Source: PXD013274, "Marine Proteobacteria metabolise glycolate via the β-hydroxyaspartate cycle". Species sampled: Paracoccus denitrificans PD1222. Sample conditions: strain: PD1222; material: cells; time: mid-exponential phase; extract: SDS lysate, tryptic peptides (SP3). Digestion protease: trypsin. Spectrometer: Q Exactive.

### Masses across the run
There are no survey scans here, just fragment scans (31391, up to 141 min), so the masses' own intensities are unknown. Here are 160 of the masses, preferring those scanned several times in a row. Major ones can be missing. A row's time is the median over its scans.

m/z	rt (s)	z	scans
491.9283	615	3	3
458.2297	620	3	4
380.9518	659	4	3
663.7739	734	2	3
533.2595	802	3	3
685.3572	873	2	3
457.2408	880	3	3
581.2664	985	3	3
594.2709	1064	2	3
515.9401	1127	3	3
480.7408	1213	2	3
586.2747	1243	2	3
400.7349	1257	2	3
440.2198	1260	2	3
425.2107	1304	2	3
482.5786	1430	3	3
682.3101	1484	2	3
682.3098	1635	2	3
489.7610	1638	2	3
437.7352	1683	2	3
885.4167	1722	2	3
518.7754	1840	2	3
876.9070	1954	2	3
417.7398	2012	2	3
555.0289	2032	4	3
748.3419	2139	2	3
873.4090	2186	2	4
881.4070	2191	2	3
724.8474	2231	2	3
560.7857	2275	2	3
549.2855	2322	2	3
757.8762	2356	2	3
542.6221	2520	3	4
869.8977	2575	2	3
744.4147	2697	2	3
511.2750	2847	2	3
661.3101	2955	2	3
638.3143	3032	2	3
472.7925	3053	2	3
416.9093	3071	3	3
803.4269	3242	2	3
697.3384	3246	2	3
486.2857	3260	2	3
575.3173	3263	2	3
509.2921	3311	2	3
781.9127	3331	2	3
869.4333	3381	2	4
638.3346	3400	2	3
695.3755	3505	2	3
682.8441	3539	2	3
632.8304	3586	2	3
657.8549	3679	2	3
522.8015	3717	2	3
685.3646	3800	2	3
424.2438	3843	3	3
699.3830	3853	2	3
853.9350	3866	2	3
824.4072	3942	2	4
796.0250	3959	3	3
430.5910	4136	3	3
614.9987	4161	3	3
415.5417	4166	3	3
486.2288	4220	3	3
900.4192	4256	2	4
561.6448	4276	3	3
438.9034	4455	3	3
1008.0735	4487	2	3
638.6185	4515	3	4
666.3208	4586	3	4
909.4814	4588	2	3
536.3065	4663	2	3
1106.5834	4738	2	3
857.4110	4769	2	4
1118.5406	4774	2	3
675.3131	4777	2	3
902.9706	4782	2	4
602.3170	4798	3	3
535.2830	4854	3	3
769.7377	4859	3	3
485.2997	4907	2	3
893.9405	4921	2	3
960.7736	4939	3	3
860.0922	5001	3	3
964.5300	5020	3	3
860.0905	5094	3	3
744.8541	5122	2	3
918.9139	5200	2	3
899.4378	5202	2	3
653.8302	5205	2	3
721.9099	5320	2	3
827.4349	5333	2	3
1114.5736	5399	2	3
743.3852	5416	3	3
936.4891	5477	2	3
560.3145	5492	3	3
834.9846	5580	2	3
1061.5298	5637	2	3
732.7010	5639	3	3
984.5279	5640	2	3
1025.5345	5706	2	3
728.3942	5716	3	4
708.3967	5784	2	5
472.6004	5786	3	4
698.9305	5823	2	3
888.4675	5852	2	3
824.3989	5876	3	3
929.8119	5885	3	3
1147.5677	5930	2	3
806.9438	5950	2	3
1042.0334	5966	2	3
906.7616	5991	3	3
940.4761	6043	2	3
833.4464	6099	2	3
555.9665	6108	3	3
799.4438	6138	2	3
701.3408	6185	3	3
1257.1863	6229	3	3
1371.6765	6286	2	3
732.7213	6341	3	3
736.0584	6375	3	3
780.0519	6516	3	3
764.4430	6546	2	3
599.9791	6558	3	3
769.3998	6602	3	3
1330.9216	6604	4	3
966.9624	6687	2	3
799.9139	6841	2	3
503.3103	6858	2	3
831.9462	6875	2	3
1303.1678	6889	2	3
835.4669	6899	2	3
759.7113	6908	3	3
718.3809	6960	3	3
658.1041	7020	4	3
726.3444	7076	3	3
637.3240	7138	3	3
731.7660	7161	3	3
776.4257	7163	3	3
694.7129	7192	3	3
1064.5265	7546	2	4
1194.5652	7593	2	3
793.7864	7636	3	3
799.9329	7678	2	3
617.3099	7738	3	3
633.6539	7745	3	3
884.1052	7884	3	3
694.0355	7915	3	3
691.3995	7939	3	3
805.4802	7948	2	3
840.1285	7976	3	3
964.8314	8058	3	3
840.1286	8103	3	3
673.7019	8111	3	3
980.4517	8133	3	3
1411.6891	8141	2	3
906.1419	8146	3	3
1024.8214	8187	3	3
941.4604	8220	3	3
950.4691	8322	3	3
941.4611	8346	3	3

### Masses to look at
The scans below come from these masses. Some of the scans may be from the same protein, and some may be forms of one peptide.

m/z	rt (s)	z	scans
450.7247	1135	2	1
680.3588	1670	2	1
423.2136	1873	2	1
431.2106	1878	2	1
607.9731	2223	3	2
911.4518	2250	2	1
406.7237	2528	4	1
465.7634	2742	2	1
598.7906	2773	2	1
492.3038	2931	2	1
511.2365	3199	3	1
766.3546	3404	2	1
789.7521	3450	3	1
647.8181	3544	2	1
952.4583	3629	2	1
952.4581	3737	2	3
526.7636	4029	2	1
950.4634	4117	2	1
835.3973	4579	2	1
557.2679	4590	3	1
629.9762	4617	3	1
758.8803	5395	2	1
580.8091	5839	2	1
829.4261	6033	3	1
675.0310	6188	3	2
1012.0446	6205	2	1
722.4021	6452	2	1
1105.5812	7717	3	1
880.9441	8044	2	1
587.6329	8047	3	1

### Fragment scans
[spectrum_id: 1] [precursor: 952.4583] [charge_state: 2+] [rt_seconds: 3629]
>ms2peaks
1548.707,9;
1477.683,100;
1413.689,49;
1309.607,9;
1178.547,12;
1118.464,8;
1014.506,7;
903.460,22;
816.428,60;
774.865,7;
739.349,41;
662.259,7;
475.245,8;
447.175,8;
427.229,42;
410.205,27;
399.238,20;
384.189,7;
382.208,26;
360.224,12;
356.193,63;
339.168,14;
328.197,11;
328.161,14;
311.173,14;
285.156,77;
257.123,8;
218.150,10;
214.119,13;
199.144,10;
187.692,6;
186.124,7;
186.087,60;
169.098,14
Candidates:
  ANVAAPAMM(+15.99)QSPMLDAAAK - 90%
  ANVAAPAM(+15.99)MQSPMLDAAAK - 10%
Source protein: Allergen V5/Tpx-1 family protein (Pden_2580, A1B573)
What each peak is under the best match: y2 = 218.15 | y4 = 360.22 | y5 = 475.25 | y8 = 816.43 | y9 = 903.46 | y11 = 1178.55 | y14 = 1477.68 | y14^2 = 739.35 | y15 = 1548.71 | y15^2 = 774.87 | b2 = 186.09 | b3 = 285.16 | b4 = 356.19 | b5 = 427.23 | y14-64 = 1413.69 | b4-17 = 339.17 | b5-17 = 410.21 | a4 = 328.20 | a5 = 399.24 | int AP = 169.10 | int NV-28 = 186.12 | int NV = 214.12 | int AAPA = 311.17 | int PAMM(+15.99) = 447.18 | int PAMM(+15.99)QS = 662.26

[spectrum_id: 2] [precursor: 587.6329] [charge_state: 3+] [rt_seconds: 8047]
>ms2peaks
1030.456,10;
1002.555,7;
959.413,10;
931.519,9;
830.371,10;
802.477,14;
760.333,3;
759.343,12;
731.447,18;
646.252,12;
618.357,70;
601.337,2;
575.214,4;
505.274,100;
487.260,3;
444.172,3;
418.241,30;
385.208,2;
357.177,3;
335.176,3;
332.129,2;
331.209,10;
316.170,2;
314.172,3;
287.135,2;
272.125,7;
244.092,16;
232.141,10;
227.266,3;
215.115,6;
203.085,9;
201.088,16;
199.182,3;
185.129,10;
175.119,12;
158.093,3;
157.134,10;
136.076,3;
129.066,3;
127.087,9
Candidates:
  AGDAEMALAEALLSSVGR - 99%
Source protein: Pyrroline-5-carboxylate reductase (proC, A1B446)
What each peak is: y1 = 175.12 | y2 = 232.14 | y3 = 331.21 | y4 = 418.24 | y5 = 505.27 | y6 = 618.36 | y7 = 731.45 | y8 = 802.48 | y9 = 931.52 | y10 = 1002.56 | b2 = 129.07 | b3 = 244.09 | b5 = 444.17 | b6 = 575.21 | b7 = 646.25 | b8 = 759.34 | b9 = 830.37 | b10 = 959.41 | b11 = 1030.46 | y1-17 = 158.09 | y2-17 = 215.12 | y5-18 = 487.26 | y6-17 = 601.34 | int AL-28 = 157.13 | int AL = 185.13 | int AE = 201.09 | int MA = 203.09 | int AEA = 272.13 | int LAE = 314.17 | int MAL = 316.17 | int AEM = 332.13 | int ALAE = 385.21

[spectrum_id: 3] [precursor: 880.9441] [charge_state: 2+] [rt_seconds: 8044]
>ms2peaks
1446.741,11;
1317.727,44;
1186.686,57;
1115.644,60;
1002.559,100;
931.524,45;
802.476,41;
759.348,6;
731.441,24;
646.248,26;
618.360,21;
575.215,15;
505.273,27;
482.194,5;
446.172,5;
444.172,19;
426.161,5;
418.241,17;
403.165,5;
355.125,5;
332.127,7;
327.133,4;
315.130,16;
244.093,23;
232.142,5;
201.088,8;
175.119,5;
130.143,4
The same neutral mass as scan 2, at another charge and at about the same time. Shared peaks include that scan's y2, y4, y5, y6, y7, y8, y9 and y10.
Candidates:
  AGDAEMALAEALLSSVGR - 99%
Source protein: Pyrroline-5-carboxylate reductase (proC, A1B446)
What each peak is: y1 = 175.12 | y2 = 232.14 | y4 = 418.24 | y5 = 505.27 | y6 = 618.36 | y7 = 731.44 | y8 = 802.48 | y9 = 931.52 | y10 = 1002.56 | y11 = 1115.64 | y12 = 1186.69 | y13 = 1317.73 | y14 = 1446.74 | b3 = 244.09 | b4 = 315.13 | b5 = 444.17 | b6 = 575.22 | b7 = 646.25 | b8 = 759.35 | b5-18 = 426.16 | int AE = 201.09 | int AEM = 332.13 | int AEMA = 403.17

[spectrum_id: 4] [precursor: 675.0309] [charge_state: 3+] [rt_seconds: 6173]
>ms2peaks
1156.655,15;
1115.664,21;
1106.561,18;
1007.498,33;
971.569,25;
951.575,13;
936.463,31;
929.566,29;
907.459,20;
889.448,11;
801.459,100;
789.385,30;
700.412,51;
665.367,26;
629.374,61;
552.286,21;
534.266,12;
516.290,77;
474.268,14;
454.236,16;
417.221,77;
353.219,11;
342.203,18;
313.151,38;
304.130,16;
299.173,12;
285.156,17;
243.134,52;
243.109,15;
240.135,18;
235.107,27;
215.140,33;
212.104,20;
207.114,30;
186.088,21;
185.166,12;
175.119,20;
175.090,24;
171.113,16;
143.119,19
Candidates:
  AMPNTPAAIGQGITAIVGNAR - 90%
Source protein: Pyrroline-5-carboxylate reductase (proC, A1B446)
What each peak is: y1 = 175.12 | y4 = 417.22 | y5 = 516.29 | y6 = 629.37 | y7 = 700.41 | y8 = 801.46 | y10 = 971.57 | y12 = 1156.66 | a2 = 175.09 | int IG-28 = 143.12 | int IG = 171.11 | int GQ = 186.09 | int PN = 212.10 | int IT = 215.14 | int PAA = 240.14 | int GQG = 243.11 | int IGQ = 299.17 | int PNT = 313.15 | int PAAI = 353.22
Looks chimeric with: LEVAFWELGRE (2+), giving b2 = 243.13 | b3 = 342.20 | y4 = 474.27 | y6 = 789.39 | y7 = 936.46 | y8 = 1007.50 | y9 = 1106.56

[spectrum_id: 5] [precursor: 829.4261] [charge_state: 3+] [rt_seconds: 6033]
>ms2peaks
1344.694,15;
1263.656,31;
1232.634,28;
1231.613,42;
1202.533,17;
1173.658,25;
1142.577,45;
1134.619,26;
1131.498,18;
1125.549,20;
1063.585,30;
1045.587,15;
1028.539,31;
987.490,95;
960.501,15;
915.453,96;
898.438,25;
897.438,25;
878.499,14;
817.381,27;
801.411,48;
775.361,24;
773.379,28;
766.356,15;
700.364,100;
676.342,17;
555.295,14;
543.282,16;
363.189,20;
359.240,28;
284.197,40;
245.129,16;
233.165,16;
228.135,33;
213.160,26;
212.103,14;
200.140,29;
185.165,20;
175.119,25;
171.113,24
Candidates:
  AVFDSRPVDPFLNLNTPEDLAR - 99%
Source protein: Molybdenum cofactor guanylyltransferase (mobA, A1AY05)
What each peak is: y1 = 175.12 | y3 = 359.24 | y6 = 700.36 | y7 = 801.41 | y8 = 915.45 | y9 = 1028.54 | y10 = 1142.58 | b2 = 171.11 | b6 = 676.34 | b9 = 987.49 | b11 = 1231.61 | b12 = 1344.69 | y8-18 = 897.44 | y10-17 = 1125.55 | int LN-28 = 200.14 | int LN = 228.14 | int PF = 245.13 | y8-18 M+1 = 898.44

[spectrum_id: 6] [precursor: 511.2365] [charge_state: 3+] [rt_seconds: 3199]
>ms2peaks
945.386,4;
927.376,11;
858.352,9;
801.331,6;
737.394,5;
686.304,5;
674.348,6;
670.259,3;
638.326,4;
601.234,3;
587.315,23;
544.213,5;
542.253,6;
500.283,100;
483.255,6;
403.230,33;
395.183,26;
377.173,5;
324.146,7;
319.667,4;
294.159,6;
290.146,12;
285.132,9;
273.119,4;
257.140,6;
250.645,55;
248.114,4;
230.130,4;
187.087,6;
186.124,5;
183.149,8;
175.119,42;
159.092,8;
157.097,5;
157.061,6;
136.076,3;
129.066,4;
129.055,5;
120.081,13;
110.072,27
Candidates:
  AWHFGSDGSSPLDR - 99%
Source protein: Allergen V5/Tpx-1 family protein (Pden_2580, A1B573)
What each peak is: y1 = 175.12 | y2 = 290.15 | y3 = 403.23 | y4 = 500.28 | y4^2 = 250.65 | y5 = 587.32 | y5^2 = 294.16 | y6 = 674.35 | b3 = 395.18 | b4 = 542.25 | b6 = 686.30 | b7 = 801.33 | b8 = 858.35 | b9 = 945.39 | y2-17 = 273.12 | y4-17 = 483.26 | b3-18 = 377.17 | b9-18 = 927.38 | a2 = 230.13 | int WH = 324.15 | H immonium = 110.07 | F immonium = 120.08 | W immonium = 159.09

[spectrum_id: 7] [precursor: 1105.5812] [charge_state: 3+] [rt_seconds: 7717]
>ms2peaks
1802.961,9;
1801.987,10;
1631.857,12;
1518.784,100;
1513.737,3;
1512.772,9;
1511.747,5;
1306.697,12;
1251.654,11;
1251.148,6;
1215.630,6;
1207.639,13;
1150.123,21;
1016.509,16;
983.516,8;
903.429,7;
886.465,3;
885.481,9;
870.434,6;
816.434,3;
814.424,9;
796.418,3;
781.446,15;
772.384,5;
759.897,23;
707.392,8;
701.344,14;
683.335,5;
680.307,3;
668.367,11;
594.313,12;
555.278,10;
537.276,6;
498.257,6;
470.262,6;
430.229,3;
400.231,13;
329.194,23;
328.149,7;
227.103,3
Candidates:
  IVGDSTQIAMPETGIGLIPDVGGSWLLGHAPGR - 90%
Source protein: 3-hydroxyisobutyryl-CoA hydrolase (Pden_4481, A1BAK1)
What each peak is: y3 = 329.19 | y4 = 400.23 | y6 = 594.31 | y7 = 707.39 | y12 = 1207.64 | y13 = 1306.70 | y15 = 1518.78 | y15^2 = 759.90 | y16 = 1631.86 | y16^2 = 816.43 | y18 = 1801.99 | y23^2 = 1150.12 | y24^2 = 1215.63 | y25^2 = 1251.15 | b7 = 701.34 | b8 = 814.42 | b9 = 885.48 | b10 = 1016.51 | b15 = 1513.74 | b6-18 = 555.28 | b7-18 = 683.34 | b8-18 = 796.42 | int PE = 227.10 | int PET = 328.15 | int STQI = 430.23 | int PETGI = 498.26 | y25^2 M+1 = 1251.65

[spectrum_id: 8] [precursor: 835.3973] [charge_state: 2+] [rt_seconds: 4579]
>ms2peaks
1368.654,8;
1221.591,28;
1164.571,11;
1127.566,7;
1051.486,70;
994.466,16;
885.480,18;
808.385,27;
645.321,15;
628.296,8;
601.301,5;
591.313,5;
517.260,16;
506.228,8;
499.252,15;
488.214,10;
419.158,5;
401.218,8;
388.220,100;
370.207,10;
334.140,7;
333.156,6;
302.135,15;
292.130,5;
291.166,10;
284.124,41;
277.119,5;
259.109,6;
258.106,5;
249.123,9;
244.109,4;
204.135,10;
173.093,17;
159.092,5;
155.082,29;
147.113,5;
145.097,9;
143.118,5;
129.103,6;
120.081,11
Candidates:
  ATEFGIGWYQEPSGK - 99%
Source protein: Allergen V5/Tpx-1 family protein (Pden_2580, A1B573)
What each peak is: y1 = 147.11 | y2 = 204.14 | y3 = 291.17 | y4 = 388.22 | y5 = 517.26 | y6 = 645.32 | y7 = 808.39 | y8 = 994.47 | y9 = 1051.49 | y10 = 1164.57 | y11 = 1221.59 | y12 = 1368.65 | b2 = 173.09 | b3 = 302.14 | b5 = 506.23 | y1-18 = 129.10 | y4-18 = 370.21 | y5-18 = 499.25 | y6-17 = 628.30 | b2-18 = 155.08 | b3-18 = 284.12 | b5-18 = 488.21 | b6-18 = 601.30 | a2 = 145.10 | int GW = 244.11 | int EF-28 = 249.12 | int EF-18 = 259.11 | int EF = 277.12 | int YQ = 292.13 | int EFG = 334.14 | F immonium = 120.08 | W immonium = 159.09

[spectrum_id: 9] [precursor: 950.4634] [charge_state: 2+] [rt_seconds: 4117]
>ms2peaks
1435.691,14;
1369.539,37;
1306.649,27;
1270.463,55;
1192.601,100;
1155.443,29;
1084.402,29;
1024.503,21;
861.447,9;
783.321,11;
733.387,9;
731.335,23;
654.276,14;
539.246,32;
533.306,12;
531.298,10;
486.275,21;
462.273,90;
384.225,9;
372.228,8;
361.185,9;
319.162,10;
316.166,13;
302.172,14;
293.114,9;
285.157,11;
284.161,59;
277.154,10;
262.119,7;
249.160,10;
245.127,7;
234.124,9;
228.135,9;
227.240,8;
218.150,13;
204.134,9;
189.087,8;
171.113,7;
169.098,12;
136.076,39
Candidates:
  TSLYENPAYQEAAPFAK - 90%
What each peak is: y2 = 218.15 | y4 = 462.27 | y5 = 533.31 | y7 = 733.39 | y8 = 861.45 | y9 = 1024.50 | y11 = 1192.60 | y12 = 1306.65 | y13 = 1435.69 | b2 = 189.09 | b3 = 302.17 | b3-18 = 284.16 | int PA = 169.10 | int PF = 245.13 | int LY-28 = 249.16 | int LY = 277.15 | int YE = 293.11 | int APF = 316.17 | Y immonium = 136.08

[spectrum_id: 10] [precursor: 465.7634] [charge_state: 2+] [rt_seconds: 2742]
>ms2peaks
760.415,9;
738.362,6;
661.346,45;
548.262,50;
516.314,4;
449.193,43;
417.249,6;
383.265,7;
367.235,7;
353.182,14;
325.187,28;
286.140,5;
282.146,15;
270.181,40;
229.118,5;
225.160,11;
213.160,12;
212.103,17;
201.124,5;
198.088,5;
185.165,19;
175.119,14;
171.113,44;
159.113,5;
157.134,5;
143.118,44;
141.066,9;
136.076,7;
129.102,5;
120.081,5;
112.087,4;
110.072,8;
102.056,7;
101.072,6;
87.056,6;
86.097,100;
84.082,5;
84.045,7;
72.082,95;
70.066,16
Candidates:
  GLVLVGC(+57.02)GR - 99%
Source protein: Pyrroline-5-carboxylate reductase (proC, A1B446)
What each peak is: y1 = 175.12 | y4 = 449.19 | y5 = 548.26 | y6 = 661.35 | y7 = 760.42 | b2 = 171.11 | b3 = 270.18 | b4 = 383.27 | a2 = 143.12 | int LV-28 = 185.17 | int LV = 213.16 | V immonium = 72.08 | L/I immonium = 86.10 | R-17 immonium = 112.09

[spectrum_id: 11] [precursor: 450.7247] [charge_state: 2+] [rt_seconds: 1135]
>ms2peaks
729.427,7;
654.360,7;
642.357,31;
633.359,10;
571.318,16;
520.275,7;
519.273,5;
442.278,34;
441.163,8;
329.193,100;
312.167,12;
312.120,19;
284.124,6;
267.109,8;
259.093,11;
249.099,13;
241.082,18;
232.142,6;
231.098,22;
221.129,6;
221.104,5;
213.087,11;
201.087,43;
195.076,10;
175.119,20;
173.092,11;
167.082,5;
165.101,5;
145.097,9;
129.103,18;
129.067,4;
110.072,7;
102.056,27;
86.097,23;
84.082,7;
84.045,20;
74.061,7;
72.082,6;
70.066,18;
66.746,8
Candidates:
  EEAEIPGR - 99%
Source protein: Allergen V5/Tpx-1 family protein (Pden_2580, A1B573)
What each peak is: y1 = 175.12 | y2 = 232.14 | y3 = 329.19 | y4 = 442.28 | y5 = 571.32 | y6 = 642.36 | b2 = 259.09 | y3-17 = 312.17 | b2-18 = 241.08 | b3-18 = 312.12 | b4-18 = 441.16 | a1 = 102.06 | a2 = 231.10 | int EA-28 = 173.09 | int EA = 201.09 | P immonium = 70.07 | E-18 immonium = 84.05 | L/I immonium = 86.10

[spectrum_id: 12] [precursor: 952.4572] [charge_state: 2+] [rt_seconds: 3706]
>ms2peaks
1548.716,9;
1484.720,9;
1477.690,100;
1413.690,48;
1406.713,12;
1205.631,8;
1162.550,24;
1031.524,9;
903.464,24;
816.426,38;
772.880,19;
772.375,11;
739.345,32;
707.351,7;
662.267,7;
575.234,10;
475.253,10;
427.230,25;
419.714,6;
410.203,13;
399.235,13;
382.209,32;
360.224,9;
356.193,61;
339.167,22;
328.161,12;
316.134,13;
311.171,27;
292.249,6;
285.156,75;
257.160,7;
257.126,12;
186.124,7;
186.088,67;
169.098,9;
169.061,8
Same precursor as scan 1. A modification may sit on another residue here, which would move the fragments between the two sites. The peaks in common include that scan's b5, y4, y5, y8, y9, y14, y14^2 and y15.
Candidates:
  ANVAAPAM(+15.99)MQSPMLDAAAK - 95%
  ANVAAPAMM(+15.99)QSPMLDAAAK - 5%
Source protein: Allergen V5/Tpx-1 family protein (Pden_2580, A1B573)
What each peak is under the best match: y4 = 360.22 | y5 = 475.25 | y8 = 816.43 | y9 = 903.46 | y10 = 1031.52 | y11 = 1162.55 | y14 = 1477.69 | y14^2 = 739.35 | y15 = 1548.72 | b2 = 186.09 | b3 = 285.16 | b4 = 356.19 | b5 = 427.23 | y14-64 = 1413.69 | y14-64^2 = 707.35 | y15-64 = 1484.72 | b2-17 = 169.06 | b4-17 = 339.17 | b5-17 = 410.20 | a3 = 257.16 | a5 = 399.24 | int AP = 169.10 | int AAPA = 311.17 | int PAM(+15.99) = 316.13 | int PAM(+15.99)MQ = 575.23 | int PAM(+15.99)MQS = 662.27

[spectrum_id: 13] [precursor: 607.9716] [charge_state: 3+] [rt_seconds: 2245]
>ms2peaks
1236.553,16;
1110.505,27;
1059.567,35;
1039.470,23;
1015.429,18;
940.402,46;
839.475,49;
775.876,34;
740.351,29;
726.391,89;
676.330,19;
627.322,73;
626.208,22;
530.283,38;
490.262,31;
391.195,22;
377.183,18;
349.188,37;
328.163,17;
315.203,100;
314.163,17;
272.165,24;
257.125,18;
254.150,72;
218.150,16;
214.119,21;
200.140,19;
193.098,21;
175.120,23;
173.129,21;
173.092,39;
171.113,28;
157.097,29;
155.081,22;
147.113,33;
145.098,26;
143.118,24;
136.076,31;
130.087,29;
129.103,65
Candidates:
  ATVAGAGALAVHEDEDPAK - 99%
Source protein: Pyrroline-5-carboxylate reductase (proC, A1B446)
What each peak is: y1 = 147.11 | y2 = 218.15 | y3 = 315.20 | y8 = 940.40 | y9 = 1039.47 | y10 = 1110.51 | y13^2 = 676.33 | y16^2 = 775.88 | b2 = 173.09 | y1-18 = 129.10 | y1-17 = 130.09 | y2-18 = 200.14 | b2-18 = 155.08 | b3-18 = 254.15 | a2 = 145.10 | int VA-28 = 143.12 | int VA = 171.11 | int AGAG = 257.13
Looks chimeric with: GVGYIVHVSER (2+), giving b2 = 157.10 | y1 = 175.12 | b3 = 214.12 | b4 = 377.18 | y3 = 391.20 | y4 = 490.26 | y5 = 627.32 | b7 = 726.39 | y7 = 839.48 | y9 = 1059.57

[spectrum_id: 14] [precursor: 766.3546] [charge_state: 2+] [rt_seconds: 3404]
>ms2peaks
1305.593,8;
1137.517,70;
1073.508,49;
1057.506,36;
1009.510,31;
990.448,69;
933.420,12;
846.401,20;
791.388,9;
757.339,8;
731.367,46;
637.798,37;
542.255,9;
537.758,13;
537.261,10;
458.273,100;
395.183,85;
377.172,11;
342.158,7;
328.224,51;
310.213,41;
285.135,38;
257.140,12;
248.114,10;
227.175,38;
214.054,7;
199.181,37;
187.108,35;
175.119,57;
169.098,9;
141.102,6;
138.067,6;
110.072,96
The same neutral mass as scan 6, at another charge, but 3 min later. Recurring here: that scan's b3, b4 and y1.
Candidates:
  AWHFGSDGSSPLDR - 90%
Source protein: Allergen V5/Tpx-1 family protein (Pden_2580, A1B573)
What each peak is: y1 = 175.12 | y7 = 731.37 | y8 = 846.40 | y9 = 933.42 | y10 = 990.45 | y11 = 1137.52 | y12^2 = 637.80 | b3 = 395.18 | b4 = 542.26 | b3-18 = 377.17 | prec-18^2 = 757.34 | int HF-28 = 257.14 | int HF = 285.14 | int HFG = 342.16 | H immonium = 110.07
Looks chimeric with: ILTM(+15.99)PANAMDPSVR (2+), giving b2 = 227.18 | b3 = 328.22 | y4 = 458.27 | y10 = 1057.51 | y12 = 1305.59

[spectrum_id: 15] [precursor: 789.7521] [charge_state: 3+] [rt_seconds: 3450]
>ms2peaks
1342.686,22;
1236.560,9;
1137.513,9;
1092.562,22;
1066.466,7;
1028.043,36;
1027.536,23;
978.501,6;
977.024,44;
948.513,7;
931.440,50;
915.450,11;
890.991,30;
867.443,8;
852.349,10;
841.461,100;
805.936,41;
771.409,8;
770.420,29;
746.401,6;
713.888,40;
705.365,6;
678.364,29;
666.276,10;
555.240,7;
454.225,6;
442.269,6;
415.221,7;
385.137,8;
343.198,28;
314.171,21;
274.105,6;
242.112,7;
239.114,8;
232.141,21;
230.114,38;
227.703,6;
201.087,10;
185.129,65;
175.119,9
Candidates:
  LAETGDVAALAPHPRPEAPLEGR - 99%
Source protein: 3-hydroxyisobutyryl-CoA hydrolase (Pden_4481, A1BAK1)
What each peak is: y1 = 175.12 | y2 = 232.14 | y7 = 771.41 | y12^2 = 678.36 | y13^2 = 713.89 | y14^2 = 770.42 | y15^2 = 805.94 | y16^2 = 841.46 | y17^2 = 890.99 | y18^2 = 948.51 | y19^2 = 977.02 | y20^2 = 1027.54 | b2 = 185.13 | b3 = 314.17 | b4 = 415.22 | y13-17^2 = 705.37 | b5-18 = 454.23 | int AE = 201.09 | int TGD = 274.11 | y20^2 M+1 = 1028.04

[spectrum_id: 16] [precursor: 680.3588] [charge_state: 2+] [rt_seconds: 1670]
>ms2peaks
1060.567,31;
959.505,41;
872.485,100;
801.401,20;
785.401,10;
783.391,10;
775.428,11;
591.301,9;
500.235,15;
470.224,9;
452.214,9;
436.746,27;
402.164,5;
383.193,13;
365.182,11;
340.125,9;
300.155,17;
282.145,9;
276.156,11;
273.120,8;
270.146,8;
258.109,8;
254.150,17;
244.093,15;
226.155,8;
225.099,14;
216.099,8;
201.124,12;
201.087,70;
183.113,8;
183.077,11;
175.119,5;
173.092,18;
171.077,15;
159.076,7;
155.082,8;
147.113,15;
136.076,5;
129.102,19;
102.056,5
Candidates:
  EAVTSPGGTTAAGLK - 90%
Source protein: Pyrroline-5-carboxylate reductase (proC, A1B446)
What each peak is: y1 = 147.11 | y9 = 775.43 | y10 = 872.49 | y10^2 = 436.75 | y11 = 959.51 | y12 = 1060.57 | b2 = 201.09 | b3 = 300.16 | y1-18 = 129.10 | b2-18 = 183.08 | b3-18 = 282.15 | b4-18 = 383.19 | b5-18 = 470.22 | a1 = 102.06 | a2 = 173.09 | int PG = 155.08 | int GT = 159.08 | int VT-18 = 183.11 | int VT = 201.12 | int GGT = 216.10

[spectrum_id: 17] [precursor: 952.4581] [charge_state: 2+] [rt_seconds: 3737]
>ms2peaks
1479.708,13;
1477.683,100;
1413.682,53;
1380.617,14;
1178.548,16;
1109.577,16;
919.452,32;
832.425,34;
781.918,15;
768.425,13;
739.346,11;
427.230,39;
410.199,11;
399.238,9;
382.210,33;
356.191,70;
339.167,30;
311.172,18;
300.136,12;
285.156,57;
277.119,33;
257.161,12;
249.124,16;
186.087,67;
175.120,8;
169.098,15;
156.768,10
The same precursor as scan 1, but 2 min later. A modification may sit on another residue here, which would move the fragments between the two sites. Shared peaks include that scan's b2, b3, b4, b5, y11, y14 and y14^2.
Candidates:
  ANVAAPAMMQSPM(+15.99)LDAAAK - 90%
Source protein: Allergen V5/Tpx-1 family protein (Pden_2580, A1B573)
What each peak is: y8 = 832.43 | y9 = 919.45 | y11 = 1178.55 | y13 = 1380.62 | y14 = 1477.68 | y14^2 = 739.35 | b2 = 186.09 | b3 = 285.16 | b4 = 356.19 | b5 = 427.23 | y8-64 = 768.43 | y14-64 = 1413.68 | b4-17 = 339.17 | b5-17 = 410.20 | a3 = 257.16 | a5 = 399.24 | int AP = 169.10 | int PAM = 300.14 | int AAPA = 311.17

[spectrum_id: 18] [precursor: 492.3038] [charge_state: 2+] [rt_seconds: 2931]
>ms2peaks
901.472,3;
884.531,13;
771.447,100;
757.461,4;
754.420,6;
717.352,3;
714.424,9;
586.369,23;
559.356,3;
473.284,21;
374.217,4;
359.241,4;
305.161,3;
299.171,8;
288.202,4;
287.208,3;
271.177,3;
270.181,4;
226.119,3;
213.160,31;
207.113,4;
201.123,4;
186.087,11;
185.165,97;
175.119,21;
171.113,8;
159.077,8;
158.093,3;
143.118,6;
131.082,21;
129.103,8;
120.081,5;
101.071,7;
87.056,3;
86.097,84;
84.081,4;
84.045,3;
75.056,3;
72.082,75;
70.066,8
Candidates:
  VLGQINALR - 99%
Source protein: Allergen V5/Tpx-1 family protein (Pden_2580, A1B573)
What each peak is: y1 = 175.12 | y2 = 288.20 | y3 = 359.24 | y4 = 473.28 | y5 = 586.37 | y6 = 714.42 | y7 = 771.45 | y8 = 884.53 | b2 = 213.16 | b3 = 270.18 | y1-17 = 158.09 | y2-17 = 271.18 | y7-17 = 754.42 | a2 = 185.17 | int LG-28 = 143.12 | int LG = 171.11 | int GQ = 186.09 | int LGQ = 299.17 | V immonium = 72.08 | Q-17 immonium = 84.05 | L/I immonium = 86.10 | N immonium = 87.06 | Q immonium = 101.07

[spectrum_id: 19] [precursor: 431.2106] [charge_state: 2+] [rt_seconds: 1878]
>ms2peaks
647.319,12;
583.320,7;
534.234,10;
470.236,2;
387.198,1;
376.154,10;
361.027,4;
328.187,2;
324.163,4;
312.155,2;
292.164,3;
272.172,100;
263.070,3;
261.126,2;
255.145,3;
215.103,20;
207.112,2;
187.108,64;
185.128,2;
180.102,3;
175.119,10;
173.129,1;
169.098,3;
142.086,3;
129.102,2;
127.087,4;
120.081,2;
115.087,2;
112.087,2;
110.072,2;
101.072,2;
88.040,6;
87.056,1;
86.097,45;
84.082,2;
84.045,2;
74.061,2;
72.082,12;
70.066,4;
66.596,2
Candidates:
  DVIM(+15.99)DPR - 99%
Source protein: Allergen V5/Tpx-1 family protein (Pden_2580, A1B573)
What each peak is: y1 = 175.12 | y2 = 272.17 | y3 = 387.20 | y4 = 534.23 | y5 = 647.32 | y5^2 = 324.16 | b2 = 215.10 | b3 = 328.19 | y2-17 = 255.15 | y4-64 = 470.24 | y5-64 = 583.32 | y5-64^2 = 292.16 | a1 = 88.04 | a2 = 187.11 | int IM(+15.99) = 261.13 | int M(+15.99)D = 263.07 | int IM(+15.99)D = 376.15 | P immonium = 70.07 | V immonium = 72.08 | L/I immonium = 86.10 | R-17 immonium = 112.09

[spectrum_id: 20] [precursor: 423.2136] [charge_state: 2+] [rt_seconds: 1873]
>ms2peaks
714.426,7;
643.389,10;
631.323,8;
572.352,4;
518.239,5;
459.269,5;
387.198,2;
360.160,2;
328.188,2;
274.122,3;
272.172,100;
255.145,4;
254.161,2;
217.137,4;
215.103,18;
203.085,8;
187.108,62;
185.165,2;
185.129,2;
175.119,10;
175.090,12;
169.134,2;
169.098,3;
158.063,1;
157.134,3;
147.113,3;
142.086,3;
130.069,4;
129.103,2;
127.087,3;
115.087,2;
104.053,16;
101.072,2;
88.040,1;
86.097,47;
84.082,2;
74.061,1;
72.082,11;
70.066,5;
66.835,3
Against scan 19, the neutral mass is about 15.99 Da lighter. The peaks in common include scan 19's b2, b3, y1, y2 and y3. Moved by the same mass: scan 19's y4 to 518.24, y5 to 631.32.
Candidates:
  DVIMDPR - 99%
Source protein: Allergen V5/Tpx-1 family protein (Pden_2580, A1B573)
What each peak is: y1 = 175.12 | y2 = 272.17 | y3 = 387.20 | y4 = 518.24 | y5 = 631.32 | b2 = 215.10 | b3 = 328.19 | y2-18 = 254.16 | y2-17 = 255.15 | a1 = 88.04 | a2 = 187.11 | int IMD = 360.16 | P immonium = 70.07 | V immonium = 72.08 | L/I immonium = 86.10 | M immonium = 104.05

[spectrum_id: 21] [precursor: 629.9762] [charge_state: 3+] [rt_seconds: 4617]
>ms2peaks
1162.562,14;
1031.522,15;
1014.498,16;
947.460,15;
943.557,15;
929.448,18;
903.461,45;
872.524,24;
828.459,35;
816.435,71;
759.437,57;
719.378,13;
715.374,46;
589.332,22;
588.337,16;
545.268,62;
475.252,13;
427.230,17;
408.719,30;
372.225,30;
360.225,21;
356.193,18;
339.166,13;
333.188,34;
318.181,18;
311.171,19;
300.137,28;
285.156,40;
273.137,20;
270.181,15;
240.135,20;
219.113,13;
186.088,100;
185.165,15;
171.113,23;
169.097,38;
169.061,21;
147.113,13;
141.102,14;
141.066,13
Against scan 12, this peptide measures about 15.99 Da lighter. Recurring here: that scan's b4, b5, y4, y5, y8, y9, y10 and y11.
Candidates:
  ANVAAPAMMQSPMLDAAAK - 99%
Source protein: Allergen V5/Tpx-1 family protein (Pden_2580, A1B573)
What each peak is: y1 = 147.11 | y4 = 360.23 | y5 = 475.25 | y6 = 588.34 | y7 = 719.38 | y8 = 816.44 | y8^2 = 408.72 | y9 = 903.46 | y10 = 1031.52 | y11 = 1162.56 | b2 = 186.09 | b3 = 285.16 | b4 = 356.19 | b5 = 427.23 | y10-17 = 1014.50 | b2-17 = 169.06 | b4-17 = 339.17 | int AP-28 = 141.10 | int AP = 169.10 | int AAP = 240.14 | int PAM = 300.14 | int AAPA = 311.17
Looks chimeric with: VAFALGLSGAQVK (2+), giving b2 = 171.11 | b3 = 318.18 | y6 = 589.33 | b8 = 759.44 | y9 = 872.52 | y10 = 943.56

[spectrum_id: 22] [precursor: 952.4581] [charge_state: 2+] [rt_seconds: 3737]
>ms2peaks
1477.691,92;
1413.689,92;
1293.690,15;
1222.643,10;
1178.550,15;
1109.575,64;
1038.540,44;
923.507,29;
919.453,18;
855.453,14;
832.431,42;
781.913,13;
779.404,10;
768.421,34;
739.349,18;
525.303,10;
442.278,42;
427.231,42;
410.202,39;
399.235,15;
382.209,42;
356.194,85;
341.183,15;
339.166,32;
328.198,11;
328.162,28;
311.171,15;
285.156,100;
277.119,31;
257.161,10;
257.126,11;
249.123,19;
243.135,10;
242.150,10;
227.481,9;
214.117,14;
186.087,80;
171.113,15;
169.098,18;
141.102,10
Same precursor as scan 17 and at about the same time. Shared peaks include scan 17's b3, b4, b5, y8, y9, y11, y14 and y14^2.
Candidates:
  ANVAAPAMMQSPM(+15.99)LDAAAK - 90%
Source protein: Allergen V5/Tpx-1 family protein (Pden_2580, A1B573)
What each peak is: y8 = 832.43 | y9 = 919.45 | y11 = 1178.55 | y14 = 1477.69 | y14^2 = 739.35 | b2 = 186.09 | b3 = 285.16 | b4 = 356.19 | b5 = 427.23 | y8-64 = 768.42 | y9-64 = 855.45 | y14-64 = 1413.69 | b4-17 = 339.17 | b5-17 = 410.20 | a3 = 257.16 | a4 = 328.20 | a5 = 399.24 | int AP-28 = 141.10 | int AP = 169.10 | int VA = 171.11 | int NV = 214.12 | int VAA = 242.15 | int AAPA = 311.17

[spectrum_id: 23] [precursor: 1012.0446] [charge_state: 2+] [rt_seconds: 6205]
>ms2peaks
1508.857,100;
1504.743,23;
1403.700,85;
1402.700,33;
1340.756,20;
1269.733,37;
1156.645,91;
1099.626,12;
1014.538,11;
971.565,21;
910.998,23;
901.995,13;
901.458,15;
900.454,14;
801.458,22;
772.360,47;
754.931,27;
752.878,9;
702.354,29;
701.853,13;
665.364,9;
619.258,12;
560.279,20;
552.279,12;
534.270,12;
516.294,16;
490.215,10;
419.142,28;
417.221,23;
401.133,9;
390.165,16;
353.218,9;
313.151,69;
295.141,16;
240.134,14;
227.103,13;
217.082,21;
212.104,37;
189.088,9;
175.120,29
Same neutral mass as scan 4, at another charge. Shared peaks include that scan's y1, y4, y5, y8, y10 and y12.
Candidates:
  AMPNTPAAIGQGITAIVGNAR - 99%
Source protein: Pyrroline-5-carboxylate reductase (proC, A1B446)
What each peak is: y1 = 175.12 | y4 = 417.22 | y5 = 516.29 | y8 = 801.46 | y10 = 971.57 | y11 = 1099.63 | y12 = 1156.65 | y13 = 1269.73 | y14 = 1340.76 | y16 = 1508.86 | y16^2 = 754.93 | y19^2 = 911.00 | y19-18^2 = 902.00 | int PN = 212.10 | int PAA = 240.13 | int PNT-18 = 295.14 | int PNT = 313.15 | int PAAI = 353.22 | int PNTPAA = 552.28

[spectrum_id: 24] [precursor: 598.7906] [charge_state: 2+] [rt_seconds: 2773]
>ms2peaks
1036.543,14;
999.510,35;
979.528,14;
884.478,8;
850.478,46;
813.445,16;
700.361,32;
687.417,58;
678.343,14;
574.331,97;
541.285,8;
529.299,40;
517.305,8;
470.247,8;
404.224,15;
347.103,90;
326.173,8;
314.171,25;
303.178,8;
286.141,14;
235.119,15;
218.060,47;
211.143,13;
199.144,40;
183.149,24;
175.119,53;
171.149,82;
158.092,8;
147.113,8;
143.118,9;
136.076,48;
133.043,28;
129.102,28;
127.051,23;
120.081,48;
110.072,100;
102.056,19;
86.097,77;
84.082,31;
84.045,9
Candidates:
  C(+57.02)GEYLGLTGAR - 99%
Source protein: 3-hydroxyisobutyryl-CoA hydrolase (Pden_4481, A1BAK1)
What each peak is: y1 = 175.12 | y3 = 303.18 | y4 = 404.22 | y5 = 517.31 | y6 = 574.33 | y7 = 687.42 | y8 = 850.48 | y9 = 979.53 | y10 = 1036.54 | b2 = 218.06 | b3 = 347.10 | y1-17 = 158.09 | a1 = 133.04 | E-18 immonium = 84.05 | L/I immonium = 86.10 | E immonium = 102.06 | Y immonium = 136.08

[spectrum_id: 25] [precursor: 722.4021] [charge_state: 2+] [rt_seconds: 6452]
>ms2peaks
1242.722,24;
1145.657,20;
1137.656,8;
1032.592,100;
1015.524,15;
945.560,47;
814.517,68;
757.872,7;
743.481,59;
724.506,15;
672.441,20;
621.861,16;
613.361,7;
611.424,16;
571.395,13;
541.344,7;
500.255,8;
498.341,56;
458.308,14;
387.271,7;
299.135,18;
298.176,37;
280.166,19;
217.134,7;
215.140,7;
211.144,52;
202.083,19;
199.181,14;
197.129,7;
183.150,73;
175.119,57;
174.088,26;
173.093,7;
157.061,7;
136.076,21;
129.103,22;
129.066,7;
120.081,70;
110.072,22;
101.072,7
Candidates:
  NSPLSMAATLALVR - 99%
Source protein: 3-hydroxyisobutyryl-CoA hydrolase (Pden_4481, A1BAK1)
What each peak is: y1 = 175.12 | y3 = 387.27 | y4 = 458.31 | y5 = 571.40 | y6 = 672.44 | y7 = 743.48 | y8 = 814.52 | y9 = 945.56 | y10 = 1032.59 | y11 = 1145.66 | y12 = 1242.72 | y12^2 = 621.86 | b2 = 202.08 | b3 = 299.14 | y12-17^2 = 613.36 | a2 = 174.09 | int AT = 173.09 | int PL-28 = 183.15 | int TL-18 = 197.13 | int PL = 211.14 | int TL = 215.14 | int SPL-18 = 280.17 | int SPL = 298.18 | int PLSMA = 500.26

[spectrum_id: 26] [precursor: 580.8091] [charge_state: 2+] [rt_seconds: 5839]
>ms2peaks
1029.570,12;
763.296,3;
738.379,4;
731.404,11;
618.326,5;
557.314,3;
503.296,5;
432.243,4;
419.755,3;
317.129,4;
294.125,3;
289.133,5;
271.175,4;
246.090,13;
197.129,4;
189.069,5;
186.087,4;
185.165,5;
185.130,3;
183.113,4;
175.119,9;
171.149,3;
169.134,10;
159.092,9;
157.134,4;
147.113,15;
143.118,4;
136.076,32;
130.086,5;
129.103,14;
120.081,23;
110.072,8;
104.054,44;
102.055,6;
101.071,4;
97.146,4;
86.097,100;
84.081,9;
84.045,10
Candidates:
  MGGALLDGWLK - 99%
Source protein: Pyrroline-5-carboxylate reductase (proC, A1B446)
What each peak is: y1 = 147.11 | y4 = 503.30 | y5 = 618.33 | y6 = 731.40 | y10 = 1029.57 | b2 = 189.07 | b3 = 246.09 | b4 = 317.13 | y1-18 = 129.10 | y1-17 = 130.09 | a4 = 289.13 | int AL-28 = 157.13 | int AL = 185.13 | int GGA = 186.09 | K-17 immonium = 84.08 | L/I immonium = 86.10 | M immonium = 104.05 | W immonium = 159.09

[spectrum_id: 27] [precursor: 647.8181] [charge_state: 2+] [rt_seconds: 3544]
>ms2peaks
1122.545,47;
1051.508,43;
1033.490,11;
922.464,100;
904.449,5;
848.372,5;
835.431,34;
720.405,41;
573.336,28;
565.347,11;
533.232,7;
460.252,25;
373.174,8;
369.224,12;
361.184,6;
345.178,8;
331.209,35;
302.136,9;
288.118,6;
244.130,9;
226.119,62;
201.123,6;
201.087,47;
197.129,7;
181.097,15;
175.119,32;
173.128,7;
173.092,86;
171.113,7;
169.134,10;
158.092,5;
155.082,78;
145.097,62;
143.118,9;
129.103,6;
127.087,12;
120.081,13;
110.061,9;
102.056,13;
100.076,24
Candidates:
  ATAESDFLEGVR - 99%
Source protein: 3-hydroxyisobutyryl-CoA hydrolase (Pden_4481, A1BAK1)
What each peak is: y1 = 175.12 | y3 = 331.21 | y4 = 460.25 | y5 = 573.34 | y6 = 720.41 | y7 = 835.43 | y8 = 922.46 | y9 = 1051.51 | y10 = 1122.55 | b2 = 173.09 | b3 = 244.13 | b4 = 373.17 | y1-17 = 158.09 | y8-18 = 904.45 | y9-18 = 1033.49 | b2-18 = 155.08 | b3-18 = 226.12 | a2 = 145.10 | a4 = 345.18 | int AE = 201.09 | int AES = 288.12 | int TAE = 302.14 | E immonium = 102.06 | F immonium = 120.08

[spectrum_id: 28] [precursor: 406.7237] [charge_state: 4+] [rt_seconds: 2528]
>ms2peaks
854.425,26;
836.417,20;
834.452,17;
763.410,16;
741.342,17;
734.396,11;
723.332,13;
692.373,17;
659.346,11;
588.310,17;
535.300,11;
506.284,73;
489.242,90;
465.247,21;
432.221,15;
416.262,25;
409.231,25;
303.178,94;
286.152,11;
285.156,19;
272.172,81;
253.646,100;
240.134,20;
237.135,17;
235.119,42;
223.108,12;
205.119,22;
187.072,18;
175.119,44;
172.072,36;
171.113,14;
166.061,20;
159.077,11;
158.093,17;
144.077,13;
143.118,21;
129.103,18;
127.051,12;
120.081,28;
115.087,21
Candidates:
  NGLAAGAVHVIDPHPR - 99%
Source protein: Pyrroline-5-carboxylate reductase (proC, A1B446)
What each peak is: y1 = 175.12 | y2 = 272.17 | y3 = 409.23 | y3^2 = 205.12 | y4 = 506.28 | y4^2 = 253.65 | y6 = 734.40 | y9^2 = 535.30 | b2 = 172.07 | b3 = 285.16 | y1-17 = 158.09 | a2 = 144.08 | int GL-28 = 143.12 | int GL = 171.11 | int PH = 235.12 | int VH = 237.14 | int HVID = 465.25
Looks chimeric with: EKPAEGEIIAVGEGAR (4+), giving y3 = 303.18 | y4 = 432.22 | y5 = 489.24 | y6 = 588.31 | y7 = 659.35 | b7 = 741.34 | b8 = 854.43

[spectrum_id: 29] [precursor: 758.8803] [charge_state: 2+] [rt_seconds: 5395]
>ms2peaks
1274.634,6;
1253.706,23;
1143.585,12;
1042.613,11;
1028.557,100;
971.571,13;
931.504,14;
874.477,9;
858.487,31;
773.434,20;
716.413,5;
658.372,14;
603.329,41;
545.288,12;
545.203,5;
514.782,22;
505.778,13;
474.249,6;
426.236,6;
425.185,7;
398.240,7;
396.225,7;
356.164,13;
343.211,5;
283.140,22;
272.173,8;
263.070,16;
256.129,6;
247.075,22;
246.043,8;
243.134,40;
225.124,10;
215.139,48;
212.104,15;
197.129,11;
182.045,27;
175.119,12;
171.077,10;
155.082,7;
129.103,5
Candidates:
  ELMDPGTGLPSLMR - 99%
Source protein: Pyrroline-5-carboxylate reductase (proC, A1B446)
What each peak is: y1 = 175.12 | y5 = 603.33 | y6 = 716.41 | y7 = 773.43 | y8 = 874.48 | y9 = 931.50 | y10 = 1028.56 | y10^2 = 514.78 | y11 = 1143.59 | y12 = 1274.63 | b2 = 243.13 | y10-18^2 = 505.78 | b2-18 = 225.12 | b3-18 = 356.16 | a2 = 215.14 | int PG = 155.08 | int MD = 247.08 | int PGT = 256.13 | int PGTGL = 426.24
Looks chimeric with: DM(+15.99)PNALTVIAMAPR (2+), giving b2 = 263.07 | y2 = 272.17 | y3 = 343.21 | y4 = 474.25 | b5 = 545.20 | y5 = 545.29 | y6 = 658.37 | y8 = 858.49 | y9 = 971.57 | y10 = 1042.61 | y12 = 1253.71

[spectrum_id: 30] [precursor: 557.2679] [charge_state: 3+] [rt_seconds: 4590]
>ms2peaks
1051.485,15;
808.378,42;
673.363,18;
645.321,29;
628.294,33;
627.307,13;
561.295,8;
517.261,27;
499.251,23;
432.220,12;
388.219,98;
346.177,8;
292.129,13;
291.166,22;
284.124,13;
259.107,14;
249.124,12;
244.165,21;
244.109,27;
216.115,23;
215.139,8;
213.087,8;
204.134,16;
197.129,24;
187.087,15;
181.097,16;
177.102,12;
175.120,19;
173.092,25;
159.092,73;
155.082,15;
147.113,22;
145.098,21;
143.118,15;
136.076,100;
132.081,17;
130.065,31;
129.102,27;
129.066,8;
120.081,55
Same neutral mass as scan 8, at another charge and at about the same time. Recurring here: scan 8's y1, y2, y3, y4, y5, y6, y7 and y9.
Candidates:
  ATEFGIGWYQEPSGK - 99%
Source protein: Allergen V5/Tpx-1 family protein (Pden_2580, A1B573)
What each peak is: y1 = 147.11 | y2 = 204.13 | y3 = 291.17 | y4 = 388.22 | y5 = 517.26 | y6 = 645.32 | y7 = 808.38 | y9 = 1051.49 | b2 = 173.09 | y1-18 = 129.10 | y5-18 = 499.25 | y6-18 = 627.31 | y6-17 = 628.29 | b2-18 = 155.08 | b3-18 = 284.12 | a2 = 145.10 | int GW-28 = 216.12 | int GW = 244.11 | int YQ = 292.13 | F immonium = 120.08 | Y immonium = 136.08 | W immonium = 159.09

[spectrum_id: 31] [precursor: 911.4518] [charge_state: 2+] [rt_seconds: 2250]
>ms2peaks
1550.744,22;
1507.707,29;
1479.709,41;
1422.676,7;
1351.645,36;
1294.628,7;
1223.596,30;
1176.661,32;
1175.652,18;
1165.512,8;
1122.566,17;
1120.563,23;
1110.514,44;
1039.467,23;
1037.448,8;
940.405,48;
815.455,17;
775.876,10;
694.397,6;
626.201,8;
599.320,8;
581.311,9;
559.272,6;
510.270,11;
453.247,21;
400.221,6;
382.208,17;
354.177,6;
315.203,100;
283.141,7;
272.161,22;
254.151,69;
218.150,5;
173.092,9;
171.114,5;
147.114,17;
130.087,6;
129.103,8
The same neutral mass as scan 13, at another charge and at about the same time. Shared peaks include scan 13's b2, y1, y2, y3, y8, y9, y10 and y16^2.
Candidates:
  ATVAGAGALAVHEDEDPAK - 99%
Source protein: Pyrroline-5-carboxylate reductase (proC, A1B446)
What each peak is: y1 = 147.11 | y2 = 218.15 | y3 = 315.20 | y5 = 559.27 | y8 = 940.41 | y9 = 1039.47 | y10 = 1110.51 | y11 = 1223.60 | y12 = 1294.63 | y13 = 1351.65 | y14 = 1422.68 | y15 = 1479.71 | y16 = 1550.74 | y16^2 = 775.88 | b2 = 173.09 | b3 = 272.16 | b5 = 400.22 | b8 = 599.32 | b16 = 1507.71 | y1-18 = 129.10 | y1-17 = 130.09 | b3-18 = 254.15 | b5-18 = 382.21 | b6-18 = 453.25 | b7-18 = 510.27 | b8-18 = 581.31 | b9-18 = 694.40 | int VA = 171.11

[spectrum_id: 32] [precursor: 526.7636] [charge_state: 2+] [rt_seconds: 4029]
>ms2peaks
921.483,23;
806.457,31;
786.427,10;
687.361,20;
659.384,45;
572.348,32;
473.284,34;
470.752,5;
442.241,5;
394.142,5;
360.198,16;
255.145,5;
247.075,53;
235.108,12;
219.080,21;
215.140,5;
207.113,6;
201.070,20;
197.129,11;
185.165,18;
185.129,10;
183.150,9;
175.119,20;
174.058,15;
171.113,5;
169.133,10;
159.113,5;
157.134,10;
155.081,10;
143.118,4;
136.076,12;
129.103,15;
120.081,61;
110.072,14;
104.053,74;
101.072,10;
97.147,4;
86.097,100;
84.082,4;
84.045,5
Candidates:
  MDFSVLNAR - 99%
Source protein: Pyrroline-5-carboxylate reductase (proC, A1B446)
What each peak is: y1 = 175.12 | y3 = 360.20 | y4 = 473.28 | y5 = 572.35 | y6 = 659.38 | y7 = 806.46 | y8 = 921.48 | b2 = 247.08 | b3 = 394.14 | a2 = 219.08 | int FS-28 = 207.11 | int FS = 235.11 | L/I immonium = 86.10 | M immonium = 104.05 | F immonium = 120.08

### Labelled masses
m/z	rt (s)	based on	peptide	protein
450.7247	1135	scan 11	EEAEIPGR	Allergen V5/Tpx-1 family protein (A1B573)
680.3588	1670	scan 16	EAVTSPGGTTAAGLK	proC
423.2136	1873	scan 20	DVIMDPR	Allergen V5/Tpx-1 family protein (A1B573)
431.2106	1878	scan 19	DVIM(+15.99)DPR	Allergen V5/Tpx-1 family protein (A1B573)
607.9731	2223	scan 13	ATVAGAGALAVHEDEDPAK	proC
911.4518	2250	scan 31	ATVAGAGALAVHEDEDPAK	proC
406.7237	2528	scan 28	NGLAAGAVHVIDPHPR	proC
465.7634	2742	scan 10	GLVLVGC(+57.02)GR	proC
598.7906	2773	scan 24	C(+57.02)GEYLGLTGAR	3-hydroxyisobutyryl-CoA hydrolase (A1BAK1)
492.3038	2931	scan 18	VLGQINALR	Allergen V5/Tpx-1 family protein (A1B573)
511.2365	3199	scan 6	AWHFGSDGSSPLDR	Allergen V5/Tpx-1 family protein (A1B573)
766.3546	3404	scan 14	AWHFGSDGSSPLDR	Allergen V5/Tpx-1 family protein (A1B573)
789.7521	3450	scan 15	LAETGDVAALAPHPRPEAPLEGR	3-hydroxyisobutyryl-CoA hydrolase (A1BAK1)
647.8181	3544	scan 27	ATAESDFLEGVR	3-hydroxyisobutyryl-CoA hydrolase (A1BAK1)
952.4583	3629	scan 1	ANVAAPAMM(+15.99)QSPMLDAAAK (site uncertain)	Allergen V5/Tpx-1 family protein (A1B573)
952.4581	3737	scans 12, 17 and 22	ANVAAPAM(+15.99)MQSPMLDAAAK (site uncertain)	Allergen V5/Tpx-1 family protein (A1B573)
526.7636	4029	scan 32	MDFSVLNAR	proC
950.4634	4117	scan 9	TSLYENPAYQEAAPFAK	-
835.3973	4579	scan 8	ATEFGIGWYQEPSGK	Allergen V5/Tpx-1 family protein (A1B573)
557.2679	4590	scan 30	ATEFGIGWYQEPSGK	Allergen V5/Tpx-1 family protein (A1B573)
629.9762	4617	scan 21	ANVAAPAMMQSPMLDAAAK	Allergen V5/Tpx-1 family protein (A1B573)
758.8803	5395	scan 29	ELMDPGTGLPSLMR	proC
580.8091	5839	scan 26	MGGALLDGWLK	proC
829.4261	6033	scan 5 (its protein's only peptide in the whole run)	AVFDSRPVDPFLNLNTPEDLAR	mobA (rests on one peptide)
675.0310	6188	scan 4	AMPNTPAAIGQGITAIVGNAR	proC
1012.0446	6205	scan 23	AMPNTPAAIGQGITAIVGNAR	proC
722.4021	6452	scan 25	NSPLSMAATLALVR	3-hydroxyisobutyryl-CoA hydrolase (A1BAK1)
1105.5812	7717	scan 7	IVGDSTQIAMPETGIGLIPDVGGSWLLGHAPGR	3-hydroxyisobutyryl-CoA hydrolase (A1BAK1)
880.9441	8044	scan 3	AGDAEMALAEALLSSVGR	proC
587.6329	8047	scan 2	AGDAEMALAEALLSSVGR	proC

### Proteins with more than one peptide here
- Scans 1, 6, 8, 11, 12, 14, 17, 18, 19, 20, 21, 22 and 30: 6 peptides of Allergen V5/Tpx-1 family protein (Pden_2580, A1B573). These scans cover residues 54-89, 101-114 and 151-172 of its 199 residues.
- Scans 2, 3, 4, 10, 13, 16, 23, 26, 28, 29, 31 and 32: 9 peptides of Pyrroline-5-carboxylate reductase (proC, A1B446). These scans cover residues 1-45, 114-152, 203-221 and 224-252 of its 267 residues.
- Scans 7, 15, 24, 25 and 27: 5 peptides of 3-hydroxyisobutyryl-CoA hydrolase (Pden_4481, A1BAK1). These scans cover residues 125-168, 196-218, 250-263 and 285-296 of its 335 residues.